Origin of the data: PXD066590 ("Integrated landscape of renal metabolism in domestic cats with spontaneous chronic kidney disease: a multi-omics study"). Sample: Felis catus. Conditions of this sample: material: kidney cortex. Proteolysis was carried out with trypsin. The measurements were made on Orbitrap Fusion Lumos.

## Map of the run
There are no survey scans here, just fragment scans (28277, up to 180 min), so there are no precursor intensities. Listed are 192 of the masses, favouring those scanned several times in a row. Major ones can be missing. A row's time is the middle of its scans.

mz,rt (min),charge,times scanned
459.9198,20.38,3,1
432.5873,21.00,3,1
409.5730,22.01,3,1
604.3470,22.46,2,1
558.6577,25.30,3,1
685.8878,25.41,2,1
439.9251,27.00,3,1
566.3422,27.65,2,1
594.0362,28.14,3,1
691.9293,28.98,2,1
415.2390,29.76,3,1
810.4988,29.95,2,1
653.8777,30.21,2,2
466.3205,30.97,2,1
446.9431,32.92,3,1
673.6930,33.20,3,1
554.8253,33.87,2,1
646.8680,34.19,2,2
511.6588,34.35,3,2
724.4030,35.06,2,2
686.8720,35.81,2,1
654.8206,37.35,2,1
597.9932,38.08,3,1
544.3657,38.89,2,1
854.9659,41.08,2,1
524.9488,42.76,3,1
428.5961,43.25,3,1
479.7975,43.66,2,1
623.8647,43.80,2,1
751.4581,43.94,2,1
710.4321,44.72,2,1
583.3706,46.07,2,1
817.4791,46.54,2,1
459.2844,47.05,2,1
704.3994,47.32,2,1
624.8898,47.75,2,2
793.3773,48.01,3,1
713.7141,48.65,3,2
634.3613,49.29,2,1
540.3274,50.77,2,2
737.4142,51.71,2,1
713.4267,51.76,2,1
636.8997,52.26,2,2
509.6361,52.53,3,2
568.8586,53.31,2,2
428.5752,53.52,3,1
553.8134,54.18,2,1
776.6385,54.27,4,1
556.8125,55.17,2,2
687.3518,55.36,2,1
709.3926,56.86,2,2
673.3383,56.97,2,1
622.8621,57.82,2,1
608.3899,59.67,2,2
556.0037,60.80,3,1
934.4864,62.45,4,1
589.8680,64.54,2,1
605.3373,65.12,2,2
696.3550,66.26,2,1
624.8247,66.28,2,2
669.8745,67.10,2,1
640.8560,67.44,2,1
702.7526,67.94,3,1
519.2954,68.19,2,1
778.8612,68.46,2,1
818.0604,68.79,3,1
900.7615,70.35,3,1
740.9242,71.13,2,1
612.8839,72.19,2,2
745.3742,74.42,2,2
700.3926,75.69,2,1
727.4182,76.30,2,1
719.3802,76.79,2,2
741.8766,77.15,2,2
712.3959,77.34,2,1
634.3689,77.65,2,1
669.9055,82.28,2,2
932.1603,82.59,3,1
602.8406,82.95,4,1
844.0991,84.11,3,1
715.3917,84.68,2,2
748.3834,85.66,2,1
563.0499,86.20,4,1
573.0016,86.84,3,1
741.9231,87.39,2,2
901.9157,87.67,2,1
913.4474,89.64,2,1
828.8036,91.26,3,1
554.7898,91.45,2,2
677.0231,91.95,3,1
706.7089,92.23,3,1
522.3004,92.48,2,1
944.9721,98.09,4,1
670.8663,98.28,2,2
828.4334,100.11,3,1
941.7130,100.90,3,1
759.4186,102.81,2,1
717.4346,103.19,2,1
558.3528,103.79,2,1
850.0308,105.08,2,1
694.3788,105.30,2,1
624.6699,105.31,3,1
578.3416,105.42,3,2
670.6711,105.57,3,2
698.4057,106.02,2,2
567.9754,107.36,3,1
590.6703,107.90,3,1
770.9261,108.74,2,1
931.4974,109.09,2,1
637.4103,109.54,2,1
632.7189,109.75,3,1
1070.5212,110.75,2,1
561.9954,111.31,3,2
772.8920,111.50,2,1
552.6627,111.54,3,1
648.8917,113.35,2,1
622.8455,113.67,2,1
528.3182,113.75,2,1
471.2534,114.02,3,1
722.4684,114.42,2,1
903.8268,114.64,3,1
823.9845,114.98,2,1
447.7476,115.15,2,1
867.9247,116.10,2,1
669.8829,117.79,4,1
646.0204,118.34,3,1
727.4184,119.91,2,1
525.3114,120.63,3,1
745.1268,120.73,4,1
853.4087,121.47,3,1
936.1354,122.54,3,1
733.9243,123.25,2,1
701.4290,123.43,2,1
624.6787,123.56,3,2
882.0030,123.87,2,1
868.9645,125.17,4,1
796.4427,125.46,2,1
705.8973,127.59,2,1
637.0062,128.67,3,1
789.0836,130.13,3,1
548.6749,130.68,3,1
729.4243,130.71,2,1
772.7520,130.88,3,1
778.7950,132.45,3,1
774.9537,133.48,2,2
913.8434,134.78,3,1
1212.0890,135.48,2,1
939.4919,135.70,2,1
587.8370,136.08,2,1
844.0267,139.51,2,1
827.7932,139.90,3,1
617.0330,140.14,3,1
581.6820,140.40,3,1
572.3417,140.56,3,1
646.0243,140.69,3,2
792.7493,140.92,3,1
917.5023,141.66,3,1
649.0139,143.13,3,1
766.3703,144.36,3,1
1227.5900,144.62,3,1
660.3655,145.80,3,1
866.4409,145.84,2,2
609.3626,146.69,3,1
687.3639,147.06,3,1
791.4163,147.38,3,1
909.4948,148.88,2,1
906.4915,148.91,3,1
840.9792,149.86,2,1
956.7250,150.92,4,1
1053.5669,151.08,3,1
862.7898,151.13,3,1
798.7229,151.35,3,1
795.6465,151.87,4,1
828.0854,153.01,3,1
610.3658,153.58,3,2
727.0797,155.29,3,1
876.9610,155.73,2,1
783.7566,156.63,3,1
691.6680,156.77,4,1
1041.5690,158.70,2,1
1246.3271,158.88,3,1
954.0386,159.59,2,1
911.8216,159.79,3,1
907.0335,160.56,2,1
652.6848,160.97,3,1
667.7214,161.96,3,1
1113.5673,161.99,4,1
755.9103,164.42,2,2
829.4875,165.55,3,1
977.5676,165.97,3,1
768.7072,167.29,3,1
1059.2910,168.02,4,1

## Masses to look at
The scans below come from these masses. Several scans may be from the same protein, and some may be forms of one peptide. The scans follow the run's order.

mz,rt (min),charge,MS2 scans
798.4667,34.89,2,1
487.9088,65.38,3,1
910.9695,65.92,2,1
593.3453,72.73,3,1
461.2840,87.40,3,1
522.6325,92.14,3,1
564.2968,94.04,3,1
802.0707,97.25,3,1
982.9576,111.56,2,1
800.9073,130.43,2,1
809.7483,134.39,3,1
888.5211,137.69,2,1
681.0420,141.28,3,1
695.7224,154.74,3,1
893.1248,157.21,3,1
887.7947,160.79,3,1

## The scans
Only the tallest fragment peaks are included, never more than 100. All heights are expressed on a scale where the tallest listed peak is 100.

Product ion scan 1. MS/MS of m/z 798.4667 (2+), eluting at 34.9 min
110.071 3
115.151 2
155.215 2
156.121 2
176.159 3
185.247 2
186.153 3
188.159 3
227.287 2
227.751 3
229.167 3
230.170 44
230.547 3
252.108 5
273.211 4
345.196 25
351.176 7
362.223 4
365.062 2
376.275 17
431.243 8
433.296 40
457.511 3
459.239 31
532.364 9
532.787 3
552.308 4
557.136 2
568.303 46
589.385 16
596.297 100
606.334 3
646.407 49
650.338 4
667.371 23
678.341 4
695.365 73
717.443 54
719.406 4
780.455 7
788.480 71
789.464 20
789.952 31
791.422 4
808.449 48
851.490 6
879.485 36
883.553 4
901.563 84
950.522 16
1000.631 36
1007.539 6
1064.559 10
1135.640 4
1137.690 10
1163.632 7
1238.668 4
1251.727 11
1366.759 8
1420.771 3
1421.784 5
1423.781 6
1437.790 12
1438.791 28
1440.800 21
Ions assigned:
m/z 596.297: b3
m/z 901.563: y8
m/z 695.365: b4
m/z 788.480: y7
m/z 717.443: y6
m/z 646.407: y5
m/z 808.449: b5
m/z 568.303: a3
m/z 230.170: intact tag
m/z 433.296: y2
m/z 879.485: b6
m/z 1000.631: y9
m/z 459.239: b2
m/z 789.952: p-NH3^2
m/z 345.196: b1
m/z 667.371: a4
m/z 789.464: p-H2O^2
m/z 376.275: y1
m/z 950.522: b7
m/z 589.385: y4
m/z 1251.727: y11
m/z 1137.690: y10
m/z 1064.559: b9
m/z 532.364: y3
m/z 431.243: a2
m/z 780.455: a5
m/z 351.176: NHV internal
m/z 1163.632: b10
m/z 1007.539: b8
m/z 851.490: a6
m/z 252.108: NH internal
m/z 1135.640: a10
m/z 791.422: b5-NH3
m/z 678.341: b4-NH3
m/z 532.787: b9^2
m/z 110.071: imm(H)
Likeliest peptide: [TMT6plex]-DNHVLAAGGVGK[TMT6plex]
Match confidence: high

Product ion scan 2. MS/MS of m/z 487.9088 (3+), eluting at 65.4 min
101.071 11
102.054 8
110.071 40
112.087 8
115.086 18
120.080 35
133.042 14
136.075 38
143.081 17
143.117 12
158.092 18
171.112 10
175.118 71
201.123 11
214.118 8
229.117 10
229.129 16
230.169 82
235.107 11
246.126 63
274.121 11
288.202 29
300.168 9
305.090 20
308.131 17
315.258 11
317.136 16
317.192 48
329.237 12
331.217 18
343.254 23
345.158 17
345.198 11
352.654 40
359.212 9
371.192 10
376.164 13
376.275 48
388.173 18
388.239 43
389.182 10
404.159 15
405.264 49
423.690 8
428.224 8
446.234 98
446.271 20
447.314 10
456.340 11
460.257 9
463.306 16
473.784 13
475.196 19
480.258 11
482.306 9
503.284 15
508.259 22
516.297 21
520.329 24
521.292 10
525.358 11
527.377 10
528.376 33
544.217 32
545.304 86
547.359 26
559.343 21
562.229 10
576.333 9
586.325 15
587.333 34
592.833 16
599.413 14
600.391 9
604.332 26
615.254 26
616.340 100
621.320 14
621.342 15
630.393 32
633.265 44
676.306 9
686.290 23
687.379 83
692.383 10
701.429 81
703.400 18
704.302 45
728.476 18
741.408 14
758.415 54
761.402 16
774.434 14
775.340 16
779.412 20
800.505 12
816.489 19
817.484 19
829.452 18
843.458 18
Ions assigned:
m/z 616.340: y6
m/z 446.234: y4
m/z 545.304: y5
m/z 687.379: y7
m/z 175.118: y1
m/z 758.415: y8
m/z 317.192: y3
m/z 704.302: b8
m/z 633.265: b7
m/z 544.217: b6-H2O
m/z 615.254: b7-H2O
m/z 686.290: b8-H2O
m/z 305.090: b3
m/z 475.196: b5
m/z 158.092: y1-NH3
m/z 829.452: y9
m/z 229.129: y2-NH3
m/z 775.340: b9
m/z 404.159: b4
m/z 133.042: a1
m/z 376.164: a4
m/z 371.192: AAVE internal
m/z 562.229: b6
m/z 300.168: y3-NH3
m/z 676.306: a8
m/z 428.224: y4-H2O
m/z 214.118: AAA internal
m/z 102.054: imm(E)
m/z 112.087: imm(R-NH3)
Likeliest peptide: C[Carbamidomethyl]SGVASAAAAAVEAAR
Match confidence: high

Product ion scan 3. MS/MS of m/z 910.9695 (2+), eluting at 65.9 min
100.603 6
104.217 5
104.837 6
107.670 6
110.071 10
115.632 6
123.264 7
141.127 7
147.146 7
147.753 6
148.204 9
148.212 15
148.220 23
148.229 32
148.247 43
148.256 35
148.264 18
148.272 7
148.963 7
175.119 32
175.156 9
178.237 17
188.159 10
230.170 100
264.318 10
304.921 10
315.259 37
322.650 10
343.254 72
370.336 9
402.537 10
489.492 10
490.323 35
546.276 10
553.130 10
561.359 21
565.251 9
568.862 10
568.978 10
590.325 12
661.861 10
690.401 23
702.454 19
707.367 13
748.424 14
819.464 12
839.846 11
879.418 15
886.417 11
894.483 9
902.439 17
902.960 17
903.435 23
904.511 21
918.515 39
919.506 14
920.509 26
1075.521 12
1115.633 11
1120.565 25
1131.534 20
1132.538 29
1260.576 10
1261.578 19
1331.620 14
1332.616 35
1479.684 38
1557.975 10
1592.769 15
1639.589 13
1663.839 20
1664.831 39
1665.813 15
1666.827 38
Ions assigned:
m/z 230.170: intact tag
m/z 343.254: b1
m/z 315.259: a1
m/z 490.323: b2
m/z 175.119: y1
m/z 690.401: b4
m/z 561.359: b3
m/z 1131.534: y10
m/z 1331.620: y12
m/z 919.506: b7
m/z 1115.633: b9
m/z 1260.576: y11
m/z 110.071: imm(H)
m/z 546.276: y4
m/z 565.251: PVC[Carbamidomethyl]HA internal
Likeliest peptide: [TMT6plex]-LFAEGATPVC[Carbamidomethyl]HAYR
Match confidence: high

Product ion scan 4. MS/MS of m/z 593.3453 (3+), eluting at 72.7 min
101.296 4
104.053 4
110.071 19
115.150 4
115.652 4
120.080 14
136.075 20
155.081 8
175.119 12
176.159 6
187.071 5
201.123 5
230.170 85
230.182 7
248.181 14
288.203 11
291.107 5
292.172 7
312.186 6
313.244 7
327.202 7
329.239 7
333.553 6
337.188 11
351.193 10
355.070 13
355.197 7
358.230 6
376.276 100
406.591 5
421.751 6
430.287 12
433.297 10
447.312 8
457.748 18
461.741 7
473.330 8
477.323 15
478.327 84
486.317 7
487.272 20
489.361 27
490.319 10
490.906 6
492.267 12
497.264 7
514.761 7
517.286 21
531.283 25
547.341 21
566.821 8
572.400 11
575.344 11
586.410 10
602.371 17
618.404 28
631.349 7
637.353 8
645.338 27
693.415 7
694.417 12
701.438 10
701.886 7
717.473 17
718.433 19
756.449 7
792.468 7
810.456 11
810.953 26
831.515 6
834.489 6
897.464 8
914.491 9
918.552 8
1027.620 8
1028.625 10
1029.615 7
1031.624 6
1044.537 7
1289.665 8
Ions assigned:
m/z 376.276: y1
m/z 230.170: intact tag
m/z 618.404: y3
m/z 489.361: y2
m/z 645.338: b9^2
m/z 531.283: b7^2
m/z 457.748: b6^2
m/z 717.473: y4
m/z 120.080: imm(F)
m/z 351.193: b4^2
m/z 914.491: b6
m/z 1289.665: b9
m/z 897.464: b6-NH3
m/z 701.886: b10^2
m/z 1044.537: b7-NH3
Likeliest peptide: [TMT6plex]-GREEVNFVEIK[TMT6plex]
Match confidence: high

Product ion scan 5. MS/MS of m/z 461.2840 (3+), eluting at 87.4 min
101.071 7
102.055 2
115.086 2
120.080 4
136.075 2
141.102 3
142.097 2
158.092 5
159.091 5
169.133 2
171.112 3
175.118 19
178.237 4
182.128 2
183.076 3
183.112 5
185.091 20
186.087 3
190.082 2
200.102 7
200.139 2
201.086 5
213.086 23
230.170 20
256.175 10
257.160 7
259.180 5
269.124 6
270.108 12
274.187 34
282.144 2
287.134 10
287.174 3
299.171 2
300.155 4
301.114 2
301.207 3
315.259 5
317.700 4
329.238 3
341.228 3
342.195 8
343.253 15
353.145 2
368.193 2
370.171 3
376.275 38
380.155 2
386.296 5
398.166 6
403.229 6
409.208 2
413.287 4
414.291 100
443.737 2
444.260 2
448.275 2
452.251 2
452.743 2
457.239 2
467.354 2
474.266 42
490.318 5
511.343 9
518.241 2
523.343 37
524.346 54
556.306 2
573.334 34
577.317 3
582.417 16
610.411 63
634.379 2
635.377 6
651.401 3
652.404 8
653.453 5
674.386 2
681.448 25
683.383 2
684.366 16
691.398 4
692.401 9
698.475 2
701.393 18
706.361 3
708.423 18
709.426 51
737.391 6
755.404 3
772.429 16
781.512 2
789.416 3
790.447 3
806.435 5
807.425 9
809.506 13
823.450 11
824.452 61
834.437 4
Ions assigned:
m/z 414.291: b2
m/z 610.411: b4
m/z 474.266: y4
m/z 573.334: y5
m/z 274.187: y2
m/z 681.448: b5
m/z 230.170: intact tag
m/z 175.118: y1
m/z 701.393: y6
m/z 582.417: a4
m/z 772.429: y7
m/z 684.366: y6-NH3
m/z 343.253: b1
m/z 809.506: b6
m/z 256.175: y2-H2O
m/z 511.343: b3
m/z 342.195: y6-H2O^2
m/z 101.071: imm(Q)
m/z 200.102: AQ internal
m/z 257.160: y2-NH3
m/z 403.229: y3
m/z 158.092: y1-NH3
m/z 315.259: a1
m/z 201.086: AE internal
m/z 653.453: a5
m/z 386.296: a2
m/z 300.155: VAE internal
m/z 755.404: y7-NH3
m/z 183.076: AE-H2O internal
m/z 171.112: VA internal
m/z 287.174: y5^2
m/z 781.512: a6
m/z 457.239: y4-NH3
m/z 282.144: VAE-H2O internal
m/z 102.055: imm(E)
m/z 683.383: y6-H2O
m/z 556.306: y5-NH3
m/z 299.171: VAQ internal
Likeliest peptide: [TMT6plex]-LAPVAQVAEVR
Match confidence: high

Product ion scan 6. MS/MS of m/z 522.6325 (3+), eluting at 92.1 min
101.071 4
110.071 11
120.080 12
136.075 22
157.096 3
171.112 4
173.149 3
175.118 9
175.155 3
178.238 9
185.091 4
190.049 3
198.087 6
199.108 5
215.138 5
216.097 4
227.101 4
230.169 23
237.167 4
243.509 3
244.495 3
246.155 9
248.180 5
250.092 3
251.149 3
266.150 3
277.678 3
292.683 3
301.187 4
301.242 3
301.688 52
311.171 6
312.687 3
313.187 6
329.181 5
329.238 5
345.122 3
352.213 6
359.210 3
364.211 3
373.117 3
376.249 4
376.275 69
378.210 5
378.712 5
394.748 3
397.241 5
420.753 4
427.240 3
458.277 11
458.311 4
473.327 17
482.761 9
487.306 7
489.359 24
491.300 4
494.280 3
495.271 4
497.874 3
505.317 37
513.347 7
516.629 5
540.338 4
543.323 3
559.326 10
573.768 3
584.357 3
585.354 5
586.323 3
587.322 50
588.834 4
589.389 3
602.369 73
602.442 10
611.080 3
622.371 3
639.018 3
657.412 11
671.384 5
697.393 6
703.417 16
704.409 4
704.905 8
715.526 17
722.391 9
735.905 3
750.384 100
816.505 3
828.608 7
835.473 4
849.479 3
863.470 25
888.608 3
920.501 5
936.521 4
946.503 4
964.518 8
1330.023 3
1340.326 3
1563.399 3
Ions assigned:
m/z 750.384: b4
m/z 602.369: y3
m/z 376.275: y1
m/z 301.688: y3^2
m/z 587.322: b3
m/z 505.317: y2
m/z 863.470: b5
m/z 230.169: intact tag
m/z 136.075: imm(Y)
m/z 703.417: y4
m/z 458.277: b2
m/z 559.326: a3
m/z 722.391: a4
m/z 964.518: b6
m/z 487.306: y2-H2O
m/z 352.213: y4^2
m/z 199.108: TP internal
m/z 215.138: IT internal
m/z 329.238: b1
m/z 516.629: p-H2O^3
m/z 835.473: a5
m/z 946.503: b6-H2O
m/z 227.101: PE internal
m/z 936.521: a6
m/z 171.112: TP-CO internal
m/z 584.357: y3-H2O
m/z 816.505: y5
m/z 301.242: a1
m/z 292.683: y3-H2O^2
Likeliest peptide: [TMT6plex]-VEEYITPEK[TMT6plex]
Match confidence: high

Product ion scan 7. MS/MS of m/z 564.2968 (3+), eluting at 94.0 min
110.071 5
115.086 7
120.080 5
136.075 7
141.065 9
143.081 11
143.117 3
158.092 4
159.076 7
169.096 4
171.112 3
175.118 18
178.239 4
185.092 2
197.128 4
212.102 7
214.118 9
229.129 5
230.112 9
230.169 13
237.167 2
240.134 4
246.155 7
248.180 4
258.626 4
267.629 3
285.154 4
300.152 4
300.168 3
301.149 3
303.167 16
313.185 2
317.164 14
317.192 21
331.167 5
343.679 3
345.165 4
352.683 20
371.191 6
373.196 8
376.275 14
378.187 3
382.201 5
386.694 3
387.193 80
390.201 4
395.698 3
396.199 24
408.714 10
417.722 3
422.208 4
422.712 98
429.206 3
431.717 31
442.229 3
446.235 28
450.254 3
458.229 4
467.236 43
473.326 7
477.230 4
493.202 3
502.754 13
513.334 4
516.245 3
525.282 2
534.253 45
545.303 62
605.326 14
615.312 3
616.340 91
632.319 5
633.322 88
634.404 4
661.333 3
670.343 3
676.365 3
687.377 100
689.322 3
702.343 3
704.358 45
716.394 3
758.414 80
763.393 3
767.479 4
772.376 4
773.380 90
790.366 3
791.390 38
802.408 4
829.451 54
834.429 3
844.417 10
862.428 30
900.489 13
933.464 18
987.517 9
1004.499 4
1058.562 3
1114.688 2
Compared with scan 2, the neutral mass is about 229.16 Da heavier. Shared peaks include that scan's y1, y3, y4, y5, y6, y7, y8 and y9. Moved by the same mass: scan 2's b3 to 534.253, b4 to 633.322, b5 to 704.358, b6 to 791.390, b7 to 862.428.
Ions assigned:
m/z 687.377: y7
m/z 616.340: y6
m/z 773.380: b6-H2O
m/z 633.322: b4
m/z 758.414: y8
m/z 545.303: y5
m/z 829.451: y9
m/z 534.253: b3
m/z 704.358: b5
m/z 791.390: b6
m/z 862.428: b7
m/z 446.235: y4
m/z 317.192: y3
m/z 175.118: y1
m/z 933.464: b8
m/z 605.326: a4
m/z 230.169: intact tag
m/z 900.489: y10
m/z 143.081: AA internal
m/z 844.417: b7-H2O
m/z 141.065: AS-H2O internal
m/z 214.118: AAA internal
m/z 987.517: y11
m/z 230.112: ASA internal
m/z 115.086: AA-CO internal
m/z 159.076: AS internal
m/z 246.155: y2
m/z 212.102: ASA-H2O internal
m/z 371.191: AAVE internal
m/z 229.129: y2-NH3
m/z 158.092: y1-NH3
m/z 1004.499: b9
m/z 390.201: b1
m/z 477.230: b2
m/z 285.154: AAAA internal
m/z 143.117: VA-CO internal
m/z 834.429: a7
m/z 1058.562: y12
m/z 300.168: y3-NH3
m/z 615.312: b4-H2O
m/z 676.365: a5
m/z 516.245: b3-H2O
m/z 171.112: VA internal
m/z 301.149: ASAA internal
m/z 429.206: y4-NH3
m/z 763.393: a6
m/z 313.185: AAAV internal
Likeliest peptide: [TMT6plex]-C[Carbamidomethyl]SGVASAAAAAVEAAR
Match confidence: high

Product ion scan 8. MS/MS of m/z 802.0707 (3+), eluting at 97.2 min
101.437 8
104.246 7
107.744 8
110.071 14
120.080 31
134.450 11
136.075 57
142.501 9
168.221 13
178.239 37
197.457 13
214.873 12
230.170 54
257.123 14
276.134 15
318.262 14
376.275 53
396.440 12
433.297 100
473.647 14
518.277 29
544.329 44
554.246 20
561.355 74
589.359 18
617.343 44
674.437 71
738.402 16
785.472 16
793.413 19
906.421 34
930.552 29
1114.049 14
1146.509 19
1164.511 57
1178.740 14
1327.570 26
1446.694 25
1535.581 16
Ions assigned:
m/z 433.297: y2
m/z 561.355: y3
m/z 674.437: y4
m/z 136.075: imm(Y)
m/z 1164.511: b9
m/z 230.170: intact tag
m/z 376.275: y1
m/z 617.343: b4
m/z 544.329: y3-NH3
m/z 906.421: b6
m/z 120.080: imm(F)
m/z 930.552: y6
m/z 518.277: b3
m/z 1327.570: b10
m/z 1146.509: b9-H2O
m/z 785.472: y5-NH3
m/z 276.134: FQ internal
m/z 257.123: QQ internal
Likeliest peptide: [TMT6plex]-NSSVC[Carbamidomethyl]ENSGYFQQLQGK[TMT6plex]
Match confidence: high

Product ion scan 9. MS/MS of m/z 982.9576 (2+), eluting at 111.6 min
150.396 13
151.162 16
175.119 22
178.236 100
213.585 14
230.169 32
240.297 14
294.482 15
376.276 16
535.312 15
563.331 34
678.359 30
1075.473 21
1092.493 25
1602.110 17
Ions assigned:
m/z 563.331: y4
m/z 230.169: intact tag
m/z 678.359: y5
m/z 1092.493: y9
m/z 175.119: y1
m/z 1075.473: b7
Likeliest peptide: [TMT6plex]-TYTYDDSPDDFQLR
Match confidence: fairly high

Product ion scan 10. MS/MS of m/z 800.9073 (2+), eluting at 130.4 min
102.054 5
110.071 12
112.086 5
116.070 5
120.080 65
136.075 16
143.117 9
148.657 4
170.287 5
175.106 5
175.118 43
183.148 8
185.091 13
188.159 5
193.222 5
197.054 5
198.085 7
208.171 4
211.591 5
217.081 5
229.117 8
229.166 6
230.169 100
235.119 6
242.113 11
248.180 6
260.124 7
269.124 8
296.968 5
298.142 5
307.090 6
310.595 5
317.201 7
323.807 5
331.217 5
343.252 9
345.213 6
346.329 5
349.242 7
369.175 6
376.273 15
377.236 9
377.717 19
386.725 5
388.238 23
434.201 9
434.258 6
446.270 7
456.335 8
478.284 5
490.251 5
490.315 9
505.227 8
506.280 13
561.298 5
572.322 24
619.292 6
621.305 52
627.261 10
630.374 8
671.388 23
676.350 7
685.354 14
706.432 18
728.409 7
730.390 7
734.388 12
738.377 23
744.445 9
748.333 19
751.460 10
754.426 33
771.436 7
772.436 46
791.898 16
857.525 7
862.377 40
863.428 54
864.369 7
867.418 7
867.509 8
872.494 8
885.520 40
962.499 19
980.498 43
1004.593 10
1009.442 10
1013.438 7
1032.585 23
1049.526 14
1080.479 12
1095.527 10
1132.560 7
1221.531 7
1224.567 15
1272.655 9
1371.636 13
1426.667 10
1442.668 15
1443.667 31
Ions assigned:
m/z 230.169: intact tag
m/z 120.080: imm(F)
m/z 863.428: b5
m/z 621.305: b3
m/z 980.498: y8
m/z 175.118: y1
m/z 738.377: y6
m/z 962.499: b6
m/z 791.898: p-H2O^2
m/z 1224.567: y10
m/z 1049.526: b7
m/z 506.280: b2
m/z 734.388: b4
m/z 1095.527: y9
m/z 377.236: b1
m/z 434.201: y3-NH3
m/z 1132.560: b8-H2O
m/z 867.418: y7
m/z 349.242: a1
m/z 478.284: a2
m/z 102.054: imm(E)
m/z 112.086: imm(R-NH3)
Likeliest peptide: [TMT6plex]-FEDLEVSTFER
Match confidence: high

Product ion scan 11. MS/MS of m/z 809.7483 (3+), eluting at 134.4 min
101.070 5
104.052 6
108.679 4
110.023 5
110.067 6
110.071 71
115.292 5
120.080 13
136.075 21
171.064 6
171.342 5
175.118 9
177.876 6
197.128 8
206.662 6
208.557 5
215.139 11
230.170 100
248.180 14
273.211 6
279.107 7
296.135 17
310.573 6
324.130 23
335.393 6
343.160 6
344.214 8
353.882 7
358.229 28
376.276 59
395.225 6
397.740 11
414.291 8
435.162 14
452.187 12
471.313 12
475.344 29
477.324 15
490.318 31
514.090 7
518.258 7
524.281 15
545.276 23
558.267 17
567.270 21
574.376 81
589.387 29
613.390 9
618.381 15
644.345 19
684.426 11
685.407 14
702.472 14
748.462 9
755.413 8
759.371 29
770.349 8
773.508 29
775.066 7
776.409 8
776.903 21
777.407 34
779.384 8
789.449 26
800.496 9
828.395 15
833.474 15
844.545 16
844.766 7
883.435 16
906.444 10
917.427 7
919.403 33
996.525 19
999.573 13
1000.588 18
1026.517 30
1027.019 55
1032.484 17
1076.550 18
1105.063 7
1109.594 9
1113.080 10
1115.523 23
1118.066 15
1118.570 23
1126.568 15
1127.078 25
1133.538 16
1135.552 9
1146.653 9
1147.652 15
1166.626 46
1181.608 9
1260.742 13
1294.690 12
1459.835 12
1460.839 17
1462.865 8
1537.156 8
Ions assigned:
m/z 230.170: intact tag
m/z 574.376: y3
m/z 376.276: y1
m/z 919.403: b6
m/z 759.371: b5
m/z 1115.523: b8-H2O
m/z 545.276: b3
m/z 136.075: imm(Y)
m/z 644.345: b4
m/z 1032.484: b7
m/z 1133.538: b8
m/z 883.435: y13-H2O^2
m/z 477.324: y2
m/z 833.474: y5
m/z 685.407: y4-NH3
m/z 1294.690: y9
m/z 684.426: y4-H2O
m/z 1181.608: y8
m/z 104.052: imm(M)
m/z 101.070: imm(Q)
Likeliest peptide: [TMT6plex]-EADVDC[Carbamidomethyl]LTLGQYMQPTK[TMT6plex]
Match confidence: high

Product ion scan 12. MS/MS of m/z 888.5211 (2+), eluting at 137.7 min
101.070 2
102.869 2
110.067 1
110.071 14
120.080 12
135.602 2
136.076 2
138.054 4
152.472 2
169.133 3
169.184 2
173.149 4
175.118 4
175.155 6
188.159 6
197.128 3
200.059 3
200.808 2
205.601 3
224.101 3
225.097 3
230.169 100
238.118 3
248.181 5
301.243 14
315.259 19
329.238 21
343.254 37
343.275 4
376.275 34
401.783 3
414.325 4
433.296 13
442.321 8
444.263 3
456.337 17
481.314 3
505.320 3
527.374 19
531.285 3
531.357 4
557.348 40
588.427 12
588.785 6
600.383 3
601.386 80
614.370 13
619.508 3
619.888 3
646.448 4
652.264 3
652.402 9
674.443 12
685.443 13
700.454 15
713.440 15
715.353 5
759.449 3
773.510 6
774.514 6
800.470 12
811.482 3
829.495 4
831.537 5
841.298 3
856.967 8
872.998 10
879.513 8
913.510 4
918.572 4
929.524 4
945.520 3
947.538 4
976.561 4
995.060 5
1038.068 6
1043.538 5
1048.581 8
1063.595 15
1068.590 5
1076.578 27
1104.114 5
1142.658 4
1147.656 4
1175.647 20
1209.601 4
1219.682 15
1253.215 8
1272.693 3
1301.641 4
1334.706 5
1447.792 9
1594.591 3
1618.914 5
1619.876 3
Ions assigned:
m/z 230.169: intact tag
m/z 601.386: y4
m/z 557.348: b3
m/z 376.275: y1
m/z 1076.578: b8
m/z 329.238: b1
m/z 1175.647: b9
m/z 1063.595: y8
m/z 700.454: y5
m/z 713.440: b5
m/z 1219.682: y10
m/z 301.243: a1
m/z 433.296: y2
m/z 614.370: b4
m/z 685.443: a5
m/z 120.080: imm(F)
m/z 800.470: b6
m/z 1447.792: y12
m/z 1048.581: a8
m/z 442.321: b2
m/z 879.513: p-H2O^2
m/z 1334.706: y11
m/z 976.561: y7
m/z 947.538: b7
m/z 829.495: y6
m/z 1147.656: a9
m/z 929.524: b7-H2O
m/z 414.325: a2
m/z 811.482: y6-H2O
m/z 1272.693: b10
m/z 169.133: VP-CO internal
m/z 197.128: VP internal
Likeliest peptide: [TMT6plex]-VLDGVSFEVPAGK[TMT6plex]
Match confidence: high

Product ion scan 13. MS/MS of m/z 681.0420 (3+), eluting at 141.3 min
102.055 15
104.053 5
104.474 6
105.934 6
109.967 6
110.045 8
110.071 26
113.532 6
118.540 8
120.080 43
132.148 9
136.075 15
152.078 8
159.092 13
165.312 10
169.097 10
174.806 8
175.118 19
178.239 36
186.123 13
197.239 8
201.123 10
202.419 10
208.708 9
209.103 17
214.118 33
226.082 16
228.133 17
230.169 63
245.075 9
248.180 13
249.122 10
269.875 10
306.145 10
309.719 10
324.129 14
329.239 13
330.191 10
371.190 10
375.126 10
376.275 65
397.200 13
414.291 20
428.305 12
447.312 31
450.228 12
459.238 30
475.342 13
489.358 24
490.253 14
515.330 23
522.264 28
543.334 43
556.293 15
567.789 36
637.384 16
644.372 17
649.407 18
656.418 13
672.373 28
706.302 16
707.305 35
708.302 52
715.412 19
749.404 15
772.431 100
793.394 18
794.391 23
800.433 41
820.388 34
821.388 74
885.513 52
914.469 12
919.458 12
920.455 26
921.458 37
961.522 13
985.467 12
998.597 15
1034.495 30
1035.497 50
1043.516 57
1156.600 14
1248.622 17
Ions assigned:
m/z 772.431: y8
m/z 230.169: intact tag
m/z 1043.516: b7
m/z 885.513: y9
m/z 543.334: b3
m/z 800.433: b5
m/z 672.373: b4
m/z 515.330: y5
m/z 414.291: b2
m/z 175.118: y1
m/z 715.412: y7
m/z 644.372: y6
m/z 228.133: LGG internal
m/z 998.597: y10
m/z 102.055: imm(E)
m/z 1156.600: b8
m/z 914.469: b6
m/z 371.190: LGAE internal
Likeliest peptide: [TMT6plex]-ALEEQNELLGAELGGLR
Match confidence: high

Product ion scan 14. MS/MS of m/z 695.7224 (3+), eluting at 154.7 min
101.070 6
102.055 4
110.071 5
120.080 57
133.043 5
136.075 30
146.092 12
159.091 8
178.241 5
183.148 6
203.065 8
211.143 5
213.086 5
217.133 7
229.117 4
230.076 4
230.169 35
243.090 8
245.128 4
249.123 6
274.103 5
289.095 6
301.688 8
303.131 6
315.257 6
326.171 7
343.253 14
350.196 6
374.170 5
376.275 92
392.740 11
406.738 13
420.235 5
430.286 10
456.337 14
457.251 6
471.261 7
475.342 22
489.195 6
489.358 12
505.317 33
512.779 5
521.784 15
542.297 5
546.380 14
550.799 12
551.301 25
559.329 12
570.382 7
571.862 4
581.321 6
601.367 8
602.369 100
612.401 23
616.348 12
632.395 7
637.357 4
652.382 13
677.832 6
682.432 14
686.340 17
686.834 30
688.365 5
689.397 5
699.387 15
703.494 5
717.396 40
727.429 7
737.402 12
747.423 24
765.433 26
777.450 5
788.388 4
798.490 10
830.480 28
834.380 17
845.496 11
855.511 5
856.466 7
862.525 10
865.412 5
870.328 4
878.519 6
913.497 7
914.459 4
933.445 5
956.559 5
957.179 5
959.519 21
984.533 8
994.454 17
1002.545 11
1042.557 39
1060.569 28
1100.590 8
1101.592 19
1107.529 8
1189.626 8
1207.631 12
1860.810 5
Ions assigned:
m/z 602.369: y3
m/z 376.275: y1
m/z 120.080: imm(F)
m/z 717.396: b5
m/z 1042.557: b8-H2O
m/z 230.169: intact tag
m/z 505.317: y2
m/z 136.075: imm(Y)
m/z 830.480: b6
m/z 1060.569: b8
m/z 765.433: y4
m/z 747.423: y4-H2O
m/z 959.519: b7
m/z 699.387: b5-H2O
m/z 559.329: b3
m/z 616.348: b4
m/z 1207.631: b9
m/z 430.286: b2
m/z 301.688: y3^2
m/z 1189.626: b9-H2O
m/z 249.123: TF internal
m/z 878.519: y5
m/z 689.397: a5
m/z 102.055: imm(E)
Likeliest peptide: [TMT6plex]-SLEGTLETFLYPEK[TMT6plex]
Match confidence: high

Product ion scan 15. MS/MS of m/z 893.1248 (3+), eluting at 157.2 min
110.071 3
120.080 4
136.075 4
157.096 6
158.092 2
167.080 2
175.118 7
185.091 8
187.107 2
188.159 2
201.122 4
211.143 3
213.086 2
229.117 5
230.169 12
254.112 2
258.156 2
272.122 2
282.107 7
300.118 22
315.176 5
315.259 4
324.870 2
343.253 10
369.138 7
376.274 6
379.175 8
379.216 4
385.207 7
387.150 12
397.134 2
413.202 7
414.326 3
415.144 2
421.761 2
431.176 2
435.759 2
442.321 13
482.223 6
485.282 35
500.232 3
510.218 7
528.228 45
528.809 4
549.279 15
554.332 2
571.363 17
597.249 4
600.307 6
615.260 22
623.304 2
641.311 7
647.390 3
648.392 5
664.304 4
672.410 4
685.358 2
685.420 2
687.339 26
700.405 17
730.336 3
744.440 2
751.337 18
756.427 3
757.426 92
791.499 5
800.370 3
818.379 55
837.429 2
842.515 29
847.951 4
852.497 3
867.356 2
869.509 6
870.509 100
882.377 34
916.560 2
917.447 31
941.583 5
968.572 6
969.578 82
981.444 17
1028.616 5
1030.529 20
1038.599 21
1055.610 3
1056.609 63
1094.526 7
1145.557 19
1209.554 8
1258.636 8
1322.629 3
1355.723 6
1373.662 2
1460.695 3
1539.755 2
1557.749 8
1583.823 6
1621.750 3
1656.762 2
Ions assigned:
m/z 870.509: b6
m/z 757.426: b5
m/z 969.578: b7
m/z 1056.609: b8
m/z 818.379: y8-CH4SO
m/z 528.228: PSDLD internal
m/z 485.282: y5-CH4SO
m/z 882.377: y8
m/z 917.447: y9-CH4SO
m/z 842.515: a6
m/z 687.339: y7-CH4SO
m/z 300.118: PSD internal
m/z 1038.599: b8-H2O
m/z 1030.529: y10-CH4SO
m/z 1145.557: y11-CH4SO
m/z 751.337: y7
m/z 571.363: b3
m/z 981.444: y9
m/z 700.405: b4
m/z 549.279: y5
m/z 442.321: b2
m/z 387.150: SPSD internal
m/z 230.169: intact tag
m/z 343.253: b1
m/z 1209.554: y11
m/z 379.175: y3
m/z 1557.749: y15-CH4SO
m/z 1258.636: y12-CH4SO
m/z 185.091: SP internal
m/z 413.202: PSDL internal
m/z 282.107: PSD-H2O internal
m/z 1094.526: y10
m/z 175.118: y1
m/z 641.311: PSDLDL internal
m/z 157.096: SP-CO internal
m/z 600.307: y6-CH4SO
m/z 1355.723: b11
m/z 1583.823: b13
m/z 482.223: y9-H2O^2
m/z 315.176: y3-CH4SO
m/z 229.117: VE internal
m/z 1028.616: a8
m/z 941.583: a7
m/z 664.304: y6
m/z 201.122: VE-CO internal
m/z 315.259: a1
m/z 672.410: a4
m/z 1621.750: y15
m/z 414.326: a2
m/z 1460.695: y14-CH4SO
m/z 852.497: b6-H2O
m/z 1322.629: y12
m/z 431.176: SDLD internal
m/z 1373.662: y13-CH4SO
m/z 187.107: VS internal
m/z 258.156: y2-CH4SO
m/z 272.122: SPS internal
m/z 167.080: SP-H2O internal
m/z 158.092: y1-NH3
m/z 254.112: SPS-H2O internal
Likeliest peptide: [TMT6plex]-LVEEGIVSPSDLDLVMSDGLGM[Oxidation]R
Match confidence: high

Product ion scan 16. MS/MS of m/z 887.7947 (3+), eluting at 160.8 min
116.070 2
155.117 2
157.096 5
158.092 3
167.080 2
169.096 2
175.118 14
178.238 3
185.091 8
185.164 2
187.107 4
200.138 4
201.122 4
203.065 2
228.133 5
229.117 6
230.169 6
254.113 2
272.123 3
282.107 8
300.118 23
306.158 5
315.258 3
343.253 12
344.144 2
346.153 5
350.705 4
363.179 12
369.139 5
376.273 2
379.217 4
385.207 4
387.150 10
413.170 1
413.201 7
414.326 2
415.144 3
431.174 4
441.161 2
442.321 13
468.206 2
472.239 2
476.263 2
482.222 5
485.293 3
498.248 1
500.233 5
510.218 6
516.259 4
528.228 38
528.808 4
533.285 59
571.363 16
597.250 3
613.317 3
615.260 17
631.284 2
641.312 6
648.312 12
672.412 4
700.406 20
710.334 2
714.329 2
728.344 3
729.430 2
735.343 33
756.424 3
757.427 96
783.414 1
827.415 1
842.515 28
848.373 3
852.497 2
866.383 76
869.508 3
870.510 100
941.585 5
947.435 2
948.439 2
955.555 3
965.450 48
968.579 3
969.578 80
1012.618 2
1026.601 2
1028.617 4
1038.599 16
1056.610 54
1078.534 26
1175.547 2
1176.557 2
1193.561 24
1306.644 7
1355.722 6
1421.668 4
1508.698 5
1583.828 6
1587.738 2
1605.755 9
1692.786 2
Relative to scan 15, this peptide measures about 15.99 Da lighter. Shared peaks include scan 15's b4, b5, b6, b7, b8, b11, b13 and y1. Moved by the same mass: scan 15's y3 to 363.179, y5 to 533.285, y6 to 648.312, y7 to 735.343, y8 to 866.383.
Ions assigned:
m/z 870.510: b6
m/z 757.427: b5
m/z 969.578: b7
m/z 866.383: y8
m/z 533.285: y5
m/z 1056.610: b8
m/z 965.450: y9
m/z 528.228: PSDLD internal
m/z 735.343: y7
m/z 842.515: a6
m/z 1078.534: y10
m/z 1193.561: y11
m/z 300.118: PSD internal
m/z 700.406: b4
m/z 571.363: b3
m/z 1038.599: b8-H2O
m/z 175.118: y1
m/z 442.321: b2
m/z 343.253: b1
m/z 363.179: y3
m/z 648.312: y6
m/z 387.150: SPSD internal
m/z 1605.755: y15
m/z 282.107: PSD-H2O internal
m/z 185.091: SP internal
m/z 413.201: PSDL internal
m/z 1306.644: y12
m/z 641.312: PSDLDL internal
m/z 230.169: intact tag
m/z 1583.828: b13
m/z 229.117: VE internal
m/z 1355.722: b11
m/z 157.096: SP-CO internal
m/z 346.153: y3-NH3
m/z 1508.698: y14
m/z 228.133: GLG internal
m/z 941.585: a7
m/z 306.158: y2
m/z 672.412: a4
m/z 187.107: VS internal
m/z 1421.668: y13
m/z 431.174: SDLD internal
m/z 201.122: VE-CO internal
m/z 1028.617: a8
m/z 516.259: y5-NH3
m/z 158.092: y1-NH3
m/z 315.258: a1
m/z 848.373: y8-H2O
m/z 272.123: SPS internal
m/z 167.080: SP-H2O internal
m/z 414.326: a2
m/z 1692.786: y16
m/z 852.497: b6-H2O
m/z 344.144: DLD internal
m/z 476.263: y4
m/z 1176.557: y11-H2O M+1
m/z 729.430: a5
m/z 254.113: SPS-H2O internal
m/z 948.439: y9-H2O M+1
m/z 631.284: y6-NH3
m/z 947.435: y9-H2O
m/z 203.065: SD internal
m/z 169.096: VS-H2O internal
m/z 1175.547: y11-H2O
m/z 1587.738: y15-H2O
Likeliest peptide: [TMT6plex]-LVEEGIVSPSDLDLVMSDGLGMR
Match confidence: high

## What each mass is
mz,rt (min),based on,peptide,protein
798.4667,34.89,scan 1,[TMT6plex]-DNHVLAAGGVGK[TMT6plex],QPRT
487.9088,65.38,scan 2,C[Carbamidomethyl]SGVASAAAAAVEAAR,QPRT
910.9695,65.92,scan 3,[TMT6plex]-LFAEGATPVC[Carbamidomethyl]HAYR,QPRT
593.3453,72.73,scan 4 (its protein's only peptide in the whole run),[TMT6plex]-GREEVNFVEIK[TMT6plex],PRCC (rests on one peptide)
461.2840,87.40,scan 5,[TMT6plex]-LAPVAQVAEVR,QPRT
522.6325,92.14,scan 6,[TMT6plex]-VEEYITPEK[TMT6plex],LIAS
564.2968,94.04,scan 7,[TMT6plex]-C[Carbamidomethyl]SGVASAAAAAVEAAR,QPRT
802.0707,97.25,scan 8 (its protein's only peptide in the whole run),[TMT6plex]-NSSVC[Carbamidomethyl]ENSGYFQQLQGK[TMT6plex],NT5C3A (rests on one peptide)
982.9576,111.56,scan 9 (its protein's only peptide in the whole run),[TMT6plex]-TYTYDDSPDDFQLR,GBA (rests on one peptide)
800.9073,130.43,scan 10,[TMT6plex]-FEDLEVSTFER,3-dehydrosphinganine reductase (A0ABI7X8I9)
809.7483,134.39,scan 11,[TMT6plex]-EADVDC[Carbamidomethyl]LTLGQYMQPTK[TMT6plex],LIAS
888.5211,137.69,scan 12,[TMT6plex]-VLDGVSFEVPAGK[TMT6plex],ABCB7
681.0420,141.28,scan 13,[TMT6plex]-ALEEQNELLGAELGGLR,NES
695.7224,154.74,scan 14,[TMT6plex]-SLEGTLETFLYPEK[TMT6plex],NES
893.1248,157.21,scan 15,[TMT6plex]-LVEEGIVSPSDLDLVMSDGLGM[Oxidation]R,CRYL1
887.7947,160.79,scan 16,[TMT6plex]-LVEEGIVSPSDLDLVMSDGLGMR,CRYL1

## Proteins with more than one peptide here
- Scans 1, 2, 3, 5 and 7: 4 peptides of Nicotinate-nucleotide pyrophosphorylase [carboxylating] (QPRT, A0ABI8AAB2). These scans cover residues 86-96, 116-131, 177-188 and 290-303 of its 304 residues.
- Scans 6 and 11: 2 peptides of Lipoyl synthase, mitochondrial (LIAS, A0ABI7YHY5). These scans cover residues 298-314 and 319-327 of its 387 residues.
- Scans 13 and 14: 2 peptides of IF rod domain-containing protein (NES, A0ABI7WPZ5). These scans cover residues 28-44 and 647-660 of its 1628 residues.